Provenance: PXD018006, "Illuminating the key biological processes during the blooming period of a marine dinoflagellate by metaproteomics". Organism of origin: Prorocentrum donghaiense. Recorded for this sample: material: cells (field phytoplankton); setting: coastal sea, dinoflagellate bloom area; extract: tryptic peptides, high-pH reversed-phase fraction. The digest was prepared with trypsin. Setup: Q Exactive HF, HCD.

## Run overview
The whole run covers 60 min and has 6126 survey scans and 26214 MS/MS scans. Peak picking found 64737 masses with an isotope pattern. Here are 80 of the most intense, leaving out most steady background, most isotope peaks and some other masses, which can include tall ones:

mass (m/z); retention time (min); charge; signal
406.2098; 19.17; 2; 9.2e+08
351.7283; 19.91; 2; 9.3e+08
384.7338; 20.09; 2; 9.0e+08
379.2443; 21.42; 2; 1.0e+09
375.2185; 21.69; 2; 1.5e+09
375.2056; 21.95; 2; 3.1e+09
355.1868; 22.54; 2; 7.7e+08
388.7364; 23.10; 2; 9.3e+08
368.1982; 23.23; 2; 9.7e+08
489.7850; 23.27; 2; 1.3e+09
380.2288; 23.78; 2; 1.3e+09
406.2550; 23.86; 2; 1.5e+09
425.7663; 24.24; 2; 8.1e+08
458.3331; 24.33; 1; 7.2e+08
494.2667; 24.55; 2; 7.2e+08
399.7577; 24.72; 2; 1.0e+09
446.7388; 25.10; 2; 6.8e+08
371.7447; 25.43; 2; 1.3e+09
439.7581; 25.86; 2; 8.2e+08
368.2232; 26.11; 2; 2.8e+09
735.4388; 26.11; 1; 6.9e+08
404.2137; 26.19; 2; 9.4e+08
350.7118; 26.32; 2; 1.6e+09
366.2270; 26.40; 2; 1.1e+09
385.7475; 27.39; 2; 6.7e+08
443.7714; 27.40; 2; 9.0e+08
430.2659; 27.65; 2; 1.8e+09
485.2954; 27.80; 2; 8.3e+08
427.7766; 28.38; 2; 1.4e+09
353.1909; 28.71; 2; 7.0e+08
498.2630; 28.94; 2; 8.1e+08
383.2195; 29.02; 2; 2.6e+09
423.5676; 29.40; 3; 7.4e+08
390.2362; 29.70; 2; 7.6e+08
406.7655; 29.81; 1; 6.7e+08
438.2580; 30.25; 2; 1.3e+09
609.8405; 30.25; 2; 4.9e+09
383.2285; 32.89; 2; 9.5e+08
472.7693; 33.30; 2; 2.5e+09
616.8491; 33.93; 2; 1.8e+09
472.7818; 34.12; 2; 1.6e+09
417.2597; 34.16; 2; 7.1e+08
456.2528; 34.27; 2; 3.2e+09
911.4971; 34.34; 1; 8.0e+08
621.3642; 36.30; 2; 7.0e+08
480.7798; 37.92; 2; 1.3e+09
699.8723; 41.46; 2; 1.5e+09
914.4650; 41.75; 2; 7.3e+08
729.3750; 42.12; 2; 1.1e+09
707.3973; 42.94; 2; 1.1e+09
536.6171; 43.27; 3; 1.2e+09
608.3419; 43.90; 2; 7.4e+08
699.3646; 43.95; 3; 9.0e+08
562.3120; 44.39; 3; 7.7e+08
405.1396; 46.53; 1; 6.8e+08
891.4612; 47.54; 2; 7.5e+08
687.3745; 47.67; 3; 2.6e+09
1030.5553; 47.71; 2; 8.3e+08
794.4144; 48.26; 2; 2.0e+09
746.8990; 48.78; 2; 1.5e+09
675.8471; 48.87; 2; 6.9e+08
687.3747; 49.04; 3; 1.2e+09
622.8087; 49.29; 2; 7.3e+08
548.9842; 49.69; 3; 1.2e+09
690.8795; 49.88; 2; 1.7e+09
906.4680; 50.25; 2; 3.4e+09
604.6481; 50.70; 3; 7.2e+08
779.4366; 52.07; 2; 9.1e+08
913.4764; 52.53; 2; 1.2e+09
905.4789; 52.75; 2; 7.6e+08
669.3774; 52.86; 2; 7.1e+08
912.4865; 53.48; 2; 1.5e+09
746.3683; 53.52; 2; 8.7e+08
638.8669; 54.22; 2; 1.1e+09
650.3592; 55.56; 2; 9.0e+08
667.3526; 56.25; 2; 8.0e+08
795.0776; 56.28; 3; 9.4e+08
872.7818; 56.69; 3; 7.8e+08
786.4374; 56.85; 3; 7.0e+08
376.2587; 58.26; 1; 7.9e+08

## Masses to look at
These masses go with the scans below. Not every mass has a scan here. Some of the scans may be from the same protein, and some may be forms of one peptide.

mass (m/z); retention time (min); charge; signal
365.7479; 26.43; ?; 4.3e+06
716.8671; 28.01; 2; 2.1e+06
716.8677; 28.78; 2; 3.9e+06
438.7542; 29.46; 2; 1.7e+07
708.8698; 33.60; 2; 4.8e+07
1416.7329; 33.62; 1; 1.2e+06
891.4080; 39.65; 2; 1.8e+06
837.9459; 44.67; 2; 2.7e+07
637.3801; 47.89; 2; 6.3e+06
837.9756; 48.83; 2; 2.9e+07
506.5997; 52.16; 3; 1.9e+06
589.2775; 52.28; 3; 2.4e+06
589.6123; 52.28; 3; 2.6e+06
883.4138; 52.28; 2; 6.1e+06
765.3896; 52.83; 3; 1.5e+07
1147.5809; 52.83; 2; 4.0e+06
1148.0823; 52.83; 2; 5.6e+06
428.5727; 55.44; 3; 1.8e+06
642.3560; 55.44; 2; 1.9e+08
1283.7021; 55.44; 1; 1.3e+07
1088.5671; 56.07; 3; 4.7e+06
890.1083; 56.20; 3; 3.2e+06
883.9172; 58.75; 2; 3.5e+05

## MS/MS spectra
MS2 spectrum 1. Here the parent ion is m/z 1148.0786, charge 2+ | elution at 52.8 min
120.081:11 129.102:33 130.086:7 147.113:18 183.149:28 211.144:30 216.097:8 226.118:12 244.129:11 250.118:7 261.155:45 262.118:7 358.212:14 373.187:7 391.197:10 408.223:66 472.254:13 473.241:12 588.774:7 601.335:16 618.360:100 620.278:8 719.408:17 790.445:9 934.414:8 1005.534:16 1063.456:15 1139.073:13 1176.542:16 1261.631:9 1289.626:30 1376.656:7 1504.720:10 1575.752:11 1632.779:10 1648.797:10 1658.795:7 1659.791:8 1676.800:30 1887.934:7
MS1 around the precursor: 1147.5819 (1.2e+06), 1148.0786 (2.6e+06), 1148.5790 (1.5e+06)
Likeliest peptide: NYADRWQELISQATPIFNK via the M+1 peak [high, 99%]
Explained peaks: 618.36 = y(5), 408.22 = y(3), 261.16 = y(2), 129.10 = y(1)-H2O, 211.14 = PI internal, 1289.63 = b(10), 1676.80 = b(14), 183.15 = PI-CO internal, 147.11 = y(1), 719.41 = y(6), 1005.53 = y(9), 601.34 = y(5)-NH3, 1176.54 = b(9), 1063.46 = b(8), 358.21 = PIF internal, 472.25 = PIFN internal, 1139.07 = precursor-NH3^2, 244.13 = y(2)-NH3, 1575.75 = b(13), 120.08 = immonium F, 391.20 = y(3)-NH3, 1648.80 = a(14), 1504.72 = b(12), 1261.63 = a(10), 790.45 = y(7), 1659.79 = b(14)-H2O M+1, 934.41 = b(7), 216.10 = SQ internal, 620.28 = b(5), 250.12 = a(2), 588.77 = b(9)^2, 1376.66 = b(11), 262.12 = FN internal, 1658.80 = b(14)-H2O, 130.09 = y(1)-NH3

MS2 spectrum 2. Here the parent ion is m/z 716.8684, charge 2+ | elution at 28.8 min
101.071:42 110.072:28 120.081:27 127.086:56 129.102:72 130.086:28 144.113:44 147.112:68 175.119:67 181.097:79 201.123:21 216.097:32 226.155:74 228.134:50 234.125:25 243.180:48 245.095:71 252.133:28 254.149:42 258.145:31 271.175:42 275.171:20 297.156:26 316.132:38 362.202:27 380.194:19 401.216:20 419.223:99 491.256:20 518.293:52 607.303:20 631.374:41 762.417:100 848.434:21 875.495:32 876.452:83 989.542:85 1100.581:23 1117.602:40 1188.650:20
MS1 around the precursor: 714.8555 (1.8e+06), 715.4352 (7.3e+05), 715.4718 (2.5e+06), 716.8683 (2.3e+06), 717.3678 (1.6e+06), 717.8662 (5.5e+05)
Likeliest peptide: M[Oxidation]PAQNIMLVGSQK [high, 99%]
Explained peaks: 762.42 = y(7), 419.22 = y(4), 989.54 = y(9), 181.10 = b(2)-CH4SO, 129.10 = y(1)-H2O, 245.10 = b(2), 147.11 = y(1), 518.29 = y(5), 228.13 = NI internal, 101.07 = immonium Q, 631.37 = y(6), 1117.60 = y(10), 316.13 = b(3), 216.10 = SQ internal, 875.50 = y(8), 258.15 = y(2)-NH3, 130.09 = y(1)-NH3, 252.13 = b(3)-CH4SO, 362.20 = y(3), 297.16 = PAQ internal, 1100.58 = y(10)-NH3, 275.17 = y(2), 401.22 = y(4)-H2O, 380.19 = b(4)-CH4SO

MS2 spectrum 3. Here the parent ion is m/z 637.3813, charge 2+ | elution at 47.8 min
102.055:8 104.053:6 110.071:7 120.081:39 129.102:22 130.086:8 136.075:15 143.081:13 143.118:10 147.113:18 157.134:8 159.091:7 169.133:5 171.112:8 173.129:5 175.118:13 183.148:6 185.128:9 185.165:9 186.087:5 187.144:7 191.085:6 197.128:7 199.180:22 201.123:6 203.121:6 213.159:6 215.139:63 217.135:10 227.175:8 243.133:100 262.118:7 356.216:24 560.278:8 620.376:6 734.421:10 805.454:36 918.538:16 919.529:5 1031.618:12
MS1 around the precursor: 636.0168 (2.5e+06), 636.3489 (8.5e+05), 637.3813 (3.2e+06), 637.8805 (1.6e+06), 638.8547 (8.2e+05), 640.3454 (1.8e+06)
Likeliest peptide: none found

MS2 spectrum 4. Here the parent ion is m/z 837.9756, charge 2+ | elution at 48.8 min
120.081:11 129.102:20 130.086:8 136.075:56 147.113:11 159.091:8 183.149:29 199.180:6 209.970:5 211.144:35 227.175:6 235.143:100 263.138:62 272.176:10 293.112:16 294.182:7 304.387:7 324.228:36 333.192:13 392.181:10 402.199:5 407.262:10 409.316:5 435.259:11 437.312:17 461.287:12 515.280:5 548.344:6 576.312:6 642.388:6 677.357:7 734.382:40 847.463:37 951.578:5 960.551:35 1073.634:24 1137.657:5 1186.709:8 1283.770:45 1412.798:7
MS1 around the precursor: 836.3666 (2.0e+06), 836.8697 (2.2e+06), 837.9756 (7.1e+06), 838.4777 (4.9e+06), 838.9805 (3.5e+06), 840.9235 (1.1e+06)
Likeliest peptide: VYEPLLLLGTDKWK [medium, 75%]
Explained peaks: 235.14 = a(2), 263.14 = b(2), 136.08 = immonium Y, 1283.77 = y(11), 734.38 = y(6), 847.46 = y(7), 324.23 = PLL internal, 211.14 = PL internal, 960.55 = y(8), 183.15 = PL-CO internal, 1073.63 = y(9), 129.10 = y(1)-H2O, 437.31 = PLLL internal, 293.11 = YE internal, 333.19 = y(2), 461.29 = y(3), 147.11 = y(1), 392.18 = b(3), 159.09 = immonium W, 1186.71 = y(10), 130.09 = y(1)-NH3, 677.36 = y(5), 576.31 = y(4), 227.18 = LL internal, 642.39 = y(11)^2, 199.18 = LL-CO internal, 402.20 = GTDK internal

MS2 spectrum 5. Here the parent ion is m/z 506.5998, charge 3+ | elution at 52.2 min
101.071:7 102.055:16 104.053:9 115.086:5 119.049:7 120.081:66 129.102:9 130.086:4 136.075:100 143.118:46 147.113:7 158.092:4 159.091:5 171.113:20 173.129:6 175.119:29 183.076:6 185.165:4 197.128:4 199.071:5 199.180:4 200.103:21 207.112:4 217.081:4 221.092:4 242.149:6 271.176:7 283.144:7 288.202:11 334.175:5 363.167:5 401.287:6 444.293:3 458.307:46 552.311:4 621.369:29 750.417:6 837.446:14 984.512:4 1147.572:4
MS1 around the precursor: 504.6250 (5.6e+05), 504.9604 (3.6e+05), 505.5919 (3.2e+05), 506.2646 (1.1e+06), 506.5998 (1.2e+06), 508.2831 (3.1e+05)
Likeliest peptide: GLAQYFSEYGLIR via the M+1 peak [high, 99%]
Explained peaks: 136.08 = immonium Y, 120.08 = immonium F, 143.12 = a(2), 458.31 = y(4), 621.37 = y(5), 175.12 = y(1), 200.10 = AQ internal, 171.11 = b(2), 102.06 = immonium E, 837.45 = y(7), 288.20 = y(2), 101.07 = immonium Q, 271.18 = y(2)-NH3, 242.15 = b(3), 401.29 = y(3), 750.42 = y(6), 363.17 = AQY internal, 199.07 = SE-H2O internal, 334.18 = YGL internal, 984.51 = y(8), 217.08 = SE internal, 1147.57 = y(9), 158.09 = y(1)-NH3, 221.09 = YG internal

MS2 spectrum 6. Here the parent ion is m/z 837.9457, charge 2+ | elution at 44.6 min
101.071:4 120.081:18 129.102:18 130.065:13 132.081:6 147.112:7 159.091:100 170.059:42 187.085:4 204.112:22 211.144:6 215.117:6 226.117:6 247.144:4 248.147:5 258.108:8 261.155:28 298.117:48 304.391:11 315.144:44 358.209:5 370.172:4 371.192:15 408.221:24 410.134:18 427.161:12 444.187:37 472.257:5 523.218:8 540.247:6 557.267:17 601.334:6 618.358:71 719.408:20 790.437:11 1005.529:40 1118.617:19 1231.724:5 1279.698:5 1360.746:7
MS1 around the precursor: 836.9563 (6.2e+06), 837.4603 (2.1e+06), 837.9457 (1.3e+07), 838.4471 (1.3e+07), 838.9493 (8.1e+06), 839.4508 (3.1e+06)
Likeliest peptide: WQELISQATPIFNK [high, 99%]
Explained peaks: 159.09 = immonium W, 618.36 = y(5), 298.12 = b(2)-NH3, 315.14 = b(2), 1005.53 = y(9), 444.19 = b(3), 261.16 = y(2), 408.22 = y(3), 719.41 = y(6), 1118.62 = y(10), 120.08 = immonium F, 129.10 = y(1)-H2O, 557.27 = b(4), 371.19 = QEL internal, 427.16 = b(3)-NH3, 790.44 = y(7), 258.11 = QE internal, 147.11 = y(1), 1360.75 = y(12), 211.14 = PI internal, 601.33 = y(5)-NH3, 540.25 = b(4)-NH3, 472.26 = PIFN internal, 358.21 = PIF internal, 101.07 = immonium Q

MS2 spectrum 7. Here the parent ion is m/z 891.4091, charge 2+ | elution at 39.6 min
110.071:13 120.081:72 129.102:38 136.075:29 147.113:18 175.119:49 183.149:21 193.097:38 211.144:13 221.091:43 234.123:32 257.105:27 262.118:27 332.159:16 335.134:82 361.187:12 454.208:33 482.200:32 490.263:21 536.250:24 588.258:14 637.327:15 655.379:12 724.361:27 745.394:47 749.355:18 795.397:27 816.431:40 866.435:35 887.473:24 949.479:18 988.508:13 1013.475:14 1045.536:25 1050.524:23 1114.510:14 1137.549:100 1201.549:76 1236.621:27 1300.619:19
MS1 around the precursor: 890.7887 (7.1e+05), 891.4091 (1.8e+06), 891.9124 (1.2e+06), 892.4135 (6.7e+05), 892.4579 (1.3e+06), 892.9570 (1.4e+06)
Likeliest peptide: GYNFVSTM[Oxidation]AASFSVER [high, 99%]
Explained peaks: 1137.55 = y(11)-CH4SO, 335.13 = b(3), 1201.55 = y(11), 120.08 = immonium F, 175.12 = y(1), 221.09 = b(2), 193.10 = a(2), 866.44 = y(8), 454.21 = a(4), 482.20 = b(4), 234.12 = NF-CO internal, 136.08 = immonium Y, 1236.62 = y(12)-CH4SO, 795.40 = y(7), 262.12 = NF internal, 724.36 = y(6), 1050.52 = y(10)-CH4SO, 490.26 = y(4), 1300.62 = y(12), 637.33 = y(5), 1114.51 = y(10), 1013.48 = y(9), 361.19 = NFV internal

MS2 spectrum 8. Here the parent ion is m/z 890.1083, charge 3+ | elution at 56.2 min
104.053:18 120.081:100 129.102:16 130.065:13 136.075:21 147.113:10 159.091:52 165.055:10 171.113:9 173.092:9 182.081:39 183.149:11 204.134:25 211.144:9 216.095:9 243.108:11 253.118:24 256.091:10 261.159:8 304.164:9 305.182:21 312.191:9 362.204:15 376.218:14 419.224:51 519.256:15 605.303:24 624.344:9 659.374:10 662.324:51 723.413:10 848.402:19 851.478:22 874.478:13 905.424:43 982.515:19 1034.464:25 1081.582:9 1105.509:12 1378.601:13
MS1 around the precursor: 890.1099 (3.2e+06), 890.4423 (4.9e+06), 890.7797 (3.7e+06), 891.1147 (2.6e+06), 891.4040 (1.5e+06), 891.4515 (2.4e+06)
Likeliest peptide: VGFSQPLTSLFLGDTAEGWGWGGTGK [high, 99%]
Explained peaks: 120.08 = immonium F, 159.09 = immonium W, 662.32 = y(7), 419.22 = y(5), 905.42 = y(9), 204.13 = y(2), 1034.46 = y(10), 605.30 = y(6), 305.18 = y(3), 848.40 = y(8), 129.10 = a(2), 362.20 = y(4), 519.26 = b(5), 1378.60 = y(14), 1105.51 = y(11), 183.15 = PL-CO internal, 659.37 = PLTSLF internal, 147.11 = y(1), 211.14 = PL internal, 171.11 = LG internal, 304.16 = b(3), 312.19 = PLT internal, 173.09 = y(4)-NH3^2, 261.16 = LF internal

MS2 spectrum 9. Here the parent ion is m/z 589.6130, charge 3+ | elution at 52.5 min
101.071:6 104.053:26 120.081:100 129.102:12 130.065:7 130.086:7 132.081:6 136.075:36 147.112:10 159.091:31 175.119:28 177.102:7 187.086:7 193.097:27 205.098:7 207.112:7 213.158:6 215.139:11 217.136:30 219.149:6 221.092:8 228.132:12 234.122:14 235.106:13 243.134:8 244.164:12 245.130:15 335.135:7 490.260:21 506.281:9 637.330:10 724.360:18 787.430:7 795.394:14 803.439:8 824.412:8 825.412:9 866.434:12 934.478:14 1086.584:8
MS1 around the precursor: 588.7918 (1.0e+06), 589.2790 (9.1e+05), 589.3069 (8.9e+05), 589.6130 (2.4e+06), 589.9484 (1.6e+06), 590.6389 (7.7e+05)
Likeliest peptide: GYNFVSTMAASFSVER via the M+1 peak [high, 99%]
Explained peaks: 120.08 = immonium F, 136.08 = immonium Y, 175.12 = y(1), 193.10 = a(2), 104.05 = immonium M, 490.26 = y(4), 724.36 = y(6), 795.39 = y(7), 235.11 = SF internal, 866.43 = y(8), 637.33 = y(5), 221.09 = b(2), 335.14 = b(3), 207.11 = SF-CO internal

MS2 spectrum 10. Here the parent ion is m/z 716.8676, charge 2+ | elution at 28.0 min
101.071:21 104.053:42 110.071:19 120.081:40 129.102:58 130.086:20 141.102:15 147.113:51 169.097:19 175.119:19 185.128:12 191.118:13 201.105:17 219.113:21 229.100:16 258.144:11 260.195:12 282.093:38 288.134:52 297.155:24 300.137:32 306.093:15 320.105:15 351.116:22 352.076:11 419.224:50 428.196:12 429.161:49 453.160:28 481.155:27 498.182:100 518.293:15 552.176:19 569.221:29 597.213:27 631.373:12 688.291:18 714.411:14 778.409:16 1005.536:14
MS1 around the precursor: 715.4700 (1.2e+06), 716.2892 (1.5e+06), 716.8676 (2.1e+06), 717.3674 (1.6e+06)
The same precursor as scan 2. A modification may sit on another residue here, which would move the fragments between the two sites. Recurring here: that scan's y(1), y(4), y(5) and y(6).
Likeliest peptide: MPAQNIM[Oxidation]LVGSQK [high, 99%]
Explained peaks: 129.10 = y(1)-H2O, 147.11 = y(1), 419.22 = y(4), 104.05 = immonium M, 300.14 = b(3), 297.16 = PAQ internal, 101.07 = immonium Q, 130.09 = y(1)-NH3, 201.11 = a(2), 229.10 = b(2), 778.41 = y(7), 518.29 = y(5), 1005.54 = y(9), 714.41 = y(7)-CH4SO, 631.37 = y(6), 428.20 = b(4), 258.14 = y(2)-NH3

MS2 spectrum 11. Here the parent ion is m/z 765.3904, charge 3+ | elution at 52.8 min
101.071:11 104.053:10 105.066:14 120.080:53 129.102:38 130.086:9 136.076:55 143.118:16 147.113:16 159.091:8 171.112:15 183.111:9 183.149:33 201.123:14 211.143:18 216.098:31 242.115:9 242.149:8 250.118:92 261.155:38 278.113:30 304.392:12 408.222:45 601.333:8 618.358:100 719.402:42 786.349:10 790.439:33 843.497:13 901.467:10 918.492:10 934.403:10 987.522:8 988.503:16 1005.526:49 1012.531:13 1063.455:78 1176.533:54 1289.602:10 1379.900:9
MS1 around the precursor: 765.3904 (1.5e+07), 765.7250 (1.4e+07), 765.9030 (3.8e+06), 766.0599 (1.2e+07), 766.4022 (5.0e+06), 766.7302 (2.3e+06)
Compared with scan 6, the neutral mass is about 619.27 Da heavier. Shared peaks include scan 6's y(1), y(2), y(3), y(5), y(6), y(7) and y(9). Moved by the same mass: that scan's b(2) to 934.40 (b(7) here), b(3) to 1063.46 (b(8) here), b(4) to 1176.53 (b(9) here).
Likeliest peptide: NYADRWQELISQATPIFNK [high, 99%]
Explained peaks: 618.36 = y(5), 250.12 = a(2), 1063.46 = b(8), 136.08 = immonium Y, 1176.53 = b(9), 120.08 = immonium F, 1005.53 = y(9), 408.22 = y(3), 719.40 = y(6), 129.10 = y(1)-H2O, 261.16 = y(2), 183.15 = PI-CO internal, 790.44 = y(7), 216.10 = SQ internal, 278.11 = b(2), 211.14 = PI internal, 147.11 = y(1), 988.50 = y(9)-NH3, 201.12 = IS internal, 101.07 = immonium Q, 918.49 = y(8), 1289.60 = b(10), 901.47 = y(8)-NH3, 934.40 = b(7), 130.09 = y(1)-NH3, 183.11 = IS-H2O internal, 159.09 = immonium W, 601.33 = y(5)-NH3, 987.52 = y(9)-H2O

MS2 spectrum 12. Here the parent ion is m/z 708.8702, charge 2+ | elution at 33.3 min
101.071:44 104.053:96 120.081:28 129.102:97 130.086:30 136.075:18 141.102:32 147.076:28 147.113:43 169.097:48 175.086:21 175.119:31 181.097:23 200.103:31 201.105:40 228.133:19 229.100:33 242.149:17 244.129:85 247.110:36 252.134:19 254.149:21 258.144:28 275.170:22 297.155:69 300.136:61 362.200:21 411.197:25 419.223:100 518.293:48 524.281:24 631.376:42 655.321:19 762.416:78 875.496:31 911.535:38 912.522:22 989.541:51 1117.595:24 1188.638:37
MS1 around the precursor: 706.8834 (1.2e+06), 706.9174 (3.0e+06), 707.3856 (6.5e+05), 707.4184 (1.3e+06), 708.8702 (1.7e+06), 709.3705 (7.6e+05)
Compared with scan 10, this peptide measures about 15.99 Da lighter. Shared peaks include that scan's b(2), b(3), y(1), y(4), y(5) and y(6). Moved by the same mass: scan 10's y(7) to 762.42, y(9) to 989.54.
Likeliest peptide: MPAQNIMLVGSQK [high, 99%]
Explained peaks: 419.22 = y(4), 129.10 = y(1)-H2O, 104.05 = immonium M, 244.13 = VGS internal, 762.42 = y(7), 297.16 = PAQ internal, 300.14 = b(3), 989.54 = y(9), 518.29 = y(5), 169.10 = PA internal, 101.07 = immonium Q, 147.11 = y(1), 631.38 = y(6), 201.11 = a(2), 1188.64 = y(11), 229.10 = b(2), 141.10 = PA-CO internal, 875.50 = y(8), 200.10 = AQ internal, 130.09 = y(1)-NH3, 258.14 = y(2)-NH3, 411.20 = PAQN internal, 524.28 = PAQNI internal, 1117.60 = y(10), 275.17 = y(2), 362.20 = y(3), 228.13 = NI internal, 655.32 = b(6)

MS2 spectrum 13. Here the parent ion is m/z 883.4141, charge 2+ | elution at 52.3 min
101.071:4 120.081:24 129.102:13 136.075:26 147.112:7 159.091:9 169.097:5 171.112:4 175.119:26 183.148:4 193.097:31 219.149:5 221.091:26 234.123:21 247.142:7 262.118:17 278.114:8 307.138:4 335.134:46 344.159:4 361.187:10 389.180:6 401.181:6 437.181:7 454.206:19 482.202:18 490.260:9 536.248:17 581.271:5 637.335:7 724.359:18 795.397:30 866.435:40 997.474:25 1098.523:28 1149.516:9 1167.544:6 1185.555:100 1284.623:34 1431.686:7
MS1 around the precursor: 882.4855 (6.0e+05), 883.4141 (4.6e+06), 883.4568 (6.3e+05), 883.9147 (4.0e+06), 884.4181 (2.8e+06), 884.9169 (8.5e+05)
Compared with scan 7, this peptide measures about 15.99 Da lighter. Recurring here: scan 7's b(3), b(4), y(1), y(4), y(5), y(6), y(7) and y(8). Moved by the same mass: that scan's y(9) to 997.47, y(10) to 1098.52, y(11) to 1185.56, y(12) to 1284.62.
Likeliest peptide: GYNFVSTMAASFSVER [high, 99%]
Explained peaks: 1185.56 = y(11), 335.13 = b(3), 866.44 = y(8), 1284.62 = y(12), 193.10 = a(2), 795.40 = y(7), 1098.52 = y(10), 175.12 = y(1), 221.09 = b(2), 136.08 = immonium Y, 997.47 = y(9), 120.08 = immonium F, 234.12 = NF-CO internal, 454.21 = a(4), 724.36 = y(6), 482.20 = b(4), 262.12 = NF internal, 361.19 = NFV internal, 490.26 = y(4), 278.11 = YN internal, 637.34 = y(5), 1431.69 = y(13), 247.14 = FV internal, 1167.54 = y(11)-H2O, 219.15 = FV-CO internal, 581.27 = b(5), 307.14 = a(3)

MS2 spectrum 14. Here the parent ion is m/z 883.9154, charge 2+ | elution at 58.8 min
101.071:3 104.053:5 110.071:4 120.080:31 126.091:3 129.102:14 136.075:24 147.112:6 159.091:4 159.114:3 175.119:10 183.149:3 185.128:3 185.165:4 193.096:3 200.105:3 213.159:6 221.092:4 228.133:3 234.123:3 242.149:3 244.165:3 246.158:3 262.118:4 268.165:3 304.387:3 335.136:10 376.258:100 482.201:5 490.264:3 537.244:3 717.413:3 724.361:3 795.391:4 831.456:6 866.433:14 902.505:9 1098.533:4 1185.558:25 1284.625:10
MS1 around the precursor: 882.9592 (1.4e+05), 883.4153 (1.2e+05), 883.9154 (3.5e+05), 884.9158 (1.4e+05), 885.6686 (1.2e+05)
Likeliest peptide: GYNFVSTMAASFSVER via the M+1 peak [high, 99%]
Explained peaks: 120.08 = immonium F, 1185.56 = y(11), 136.08 = immonium Y, 866.43 = y(8), 175.12 = y(1), 335.14 = b(3), 1284.63 = y(12), 482.20 = b(4), 104.05 = immonium M, 1098.53 = y(10), 262.12 = NF internal, 795.39 = y(7), 221.09 = b(2), 193.10 = a(2), 724.36 = y(6), 490.26 = y(4), 234.12 = NF-CO internal

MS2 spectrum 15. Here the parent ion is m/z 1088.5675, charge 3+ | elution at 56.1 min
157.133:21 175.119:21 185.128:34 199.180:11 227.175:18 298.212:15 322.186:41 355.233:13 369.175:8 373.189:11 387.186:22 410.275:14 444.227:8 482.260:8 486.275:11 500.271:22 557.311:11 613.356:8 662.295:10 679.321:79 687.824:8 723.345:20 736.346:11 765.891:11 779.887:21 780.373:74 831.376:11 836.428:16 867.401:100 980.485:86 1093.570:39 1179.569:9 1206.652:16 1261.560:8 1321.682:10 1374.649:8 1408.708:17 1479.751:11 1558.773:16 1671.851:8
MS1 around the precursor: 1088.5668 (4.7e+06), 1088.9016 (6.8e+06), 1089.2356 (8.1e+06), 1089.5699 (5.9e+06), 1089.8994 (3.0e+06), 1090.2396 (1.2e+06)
Likeliest peptide: ALLGMAQSSYHTQGIILASDLILSTPMEFR [high, 99%]
Explained peaks: 867.40 = y(7), 980.49 = y(8), 679.32 = y(5), 780.37 = y(6), 322.19 = y(2), 1093.57 = y(9), 185.13 = b(2), 387.19 = LASD internal, 779.89 = b(15)^2, 175.12 = y(1), 157.13 = a(2), 723.35 = b(14)^2, 227.18 = LL internal, 1408.71 = y(12), 836.43 = b(16)^2, 1558.77 = b(15), 1206.65 = y(10), 298.21 = b(3), 355.23 = b(4), 486.28 = b(5), 373.19 = LGMA internal, 557.31 = b(6), 199.18 = LL-CO internal, 1479.75 = y(13), 662.30 = y(5)-NH3, 1321.68 = y(11), 1671.85 = b(16)

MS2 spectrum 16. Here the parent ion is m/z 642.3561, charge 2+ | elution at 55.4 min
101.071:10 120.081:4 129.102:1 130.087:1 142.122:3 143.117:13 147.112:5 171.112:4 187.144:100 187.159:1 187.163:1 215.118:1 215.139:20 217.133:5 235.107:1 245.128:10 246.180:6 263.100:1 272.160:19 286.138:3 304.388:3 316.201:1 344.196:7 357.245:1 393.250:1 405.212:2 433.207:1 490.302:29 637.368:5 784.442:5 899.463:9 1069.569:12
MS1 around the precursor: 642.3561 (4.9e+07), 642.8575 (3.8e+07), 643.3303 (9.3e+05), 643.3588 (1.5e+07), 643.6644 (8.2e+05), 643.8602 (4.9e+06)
Likeliest peptide: TLGIDFFPFVK [high, 99%]
Explained peaks: 187.14 = a(2), 490.30 = y(4), 215.14 = b(2), 272.16 = b(3), 143.12 = LG-CO internal, 1069.57 = y(9), 245.13 = FP internal, 899.46 = y(7), 344.20 = PFV internal, 246.18 = y(2), 637.37 = y(5), 784.44 = y(6), 147.11 = y(1), 217.13 = FP-CO internal, 120.08 = immonium F, 171.11 = LG internal, 286.14 = GID internal, 129.10 = y(1)-H2O, 433.21 = GIDF internal, 130.09 = y(1)-NH3, 393.25 = y(3), 263.10 = DF internal, 235.11 = DF-CO internal

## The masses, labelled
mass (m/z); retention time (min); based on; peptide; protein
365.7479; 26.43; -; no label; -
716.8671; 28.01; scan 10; MPAQNIM[Oxidation]LVGSQK; Nop domain-containing protein (A0ABN9W513)
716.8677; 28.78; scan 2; M[Oxidation]PAQNIMLVGSQK; Nop domain-containing protein (A0ABN9W513)
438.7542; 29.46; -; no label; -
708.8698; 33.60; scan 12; MPAQNIMLVGSQK; Nop domain-containing protein (A0ABN9W513)
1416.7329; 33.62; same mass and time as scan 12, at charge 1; MPAQNIMLVGSQK; Nop domain-containing protein (A0ABN9W513)
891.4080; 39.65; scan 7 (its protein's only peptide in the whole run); GYNFVSTM[Oxidation]AASFSVER; Tryptophan synthase beta chain-like PALP domain-containing protein (A0ABN9RKH6) (rests on one peptide)
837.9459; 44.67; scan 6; WQELISQATPIFNK; B30.2/SPRY domain-containing protein (A0ABN9VIH8)
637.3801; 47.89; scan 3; no label; -
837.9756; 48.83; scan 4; VYEPLLLLGTDKWK (uncertain); -
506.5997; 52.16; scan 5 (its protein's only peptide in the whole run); GLAQYFSEYGLIR via the M+1 peak; Adenylosuccinate lyase (A0ABN9YFJ4) (rests on one peptide)
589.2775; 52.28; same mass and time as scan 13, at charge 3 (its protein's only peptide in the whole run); GYNFVSTMAASFSVER; Tryptophan synthase beta chain-like PALP domain-containing protein (A0ABN9RKH6) (rests on one peptide)
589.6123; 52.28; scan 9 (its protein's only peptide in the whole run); GYNFVSTMAASFSVER via the M+1 peak; Tryptophan synthase beta chain-like PALP domain-containing protein (A0ABN9RKH6) (rests on one peptide)
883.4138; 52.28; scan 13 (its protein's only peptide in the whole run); GYNFVSTMAASFSVER; Tryptophan synthase beta chain-like PALP domain-containing protein (A0ABN9RKH6) (rests on one peptide)
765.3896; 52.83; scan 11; NYADRWQELISQATPIFNK; B30.2/SPRY domain-containing protein (A0ABN9VIH8)
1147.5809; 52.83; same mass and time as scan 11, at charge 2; NYADRWQELISQATPIFNK; B30.2/SPRY domain-containing protein (A0ABN9VIH8)
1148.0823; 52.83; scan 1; NYADRWQELISQATPIFNK via the M+1 peak; B30.2/SPRY domain-containing protein (A0ABN9VIH8)
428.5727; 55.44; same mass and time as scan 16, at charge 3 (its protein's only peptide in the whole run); TLGIDFFPFVK; serine--tRNA ligase (A0ABN9SKM7) (rests on one peptide)
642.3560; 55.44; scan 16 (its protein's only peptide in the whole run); TLGIDFFPFVK; serine--tRNA ligase (A0ABN9SKM7) (rests on one peptide)
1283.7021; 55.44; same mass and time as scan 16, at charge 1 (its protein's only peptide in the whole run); TLGIDFFPFVK; serine--tRNA ligase (A0ABN9SKM7) (rests on one peptide)
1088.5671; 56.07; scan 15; ALLGMAQSSYHTQGIILASDLILSTPMEFR; Nop domain-containing protein (A0ABN9W513)
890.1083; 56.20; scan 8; VGFSQPLTSLFLGDTAEGWGWGGTGK; B30.2/SPRY domain-containing protein (A0ABN9VIH8)
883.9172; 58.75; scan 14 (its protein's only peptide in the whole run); GYNFVSTMAASFSVER via the M+1 peak; Tryptophan synthase beta chain-like PALP domain-containing protein (A0ABN9RKH6) (rests on one peptide)

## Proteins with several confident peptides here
- Scans 1, 6, 8 and 11: 3 peptides of B30.2/SPRY domain-containing protein (PCOR1329_LOCUS58342, A0ABN9VIH8, Prorocentrum cordatum). These scans cover residues 91-116 and 277-295 of its 833 residues.
- Scans 2, 10, 12 and 15: 2 peptides of Nop domain-containing protein (PCOR1329_LOCUS63086, A0ABN9W513, Prorocentrum cordatum). These scans cover residues 258-270 and 272-301 of its 499 residues.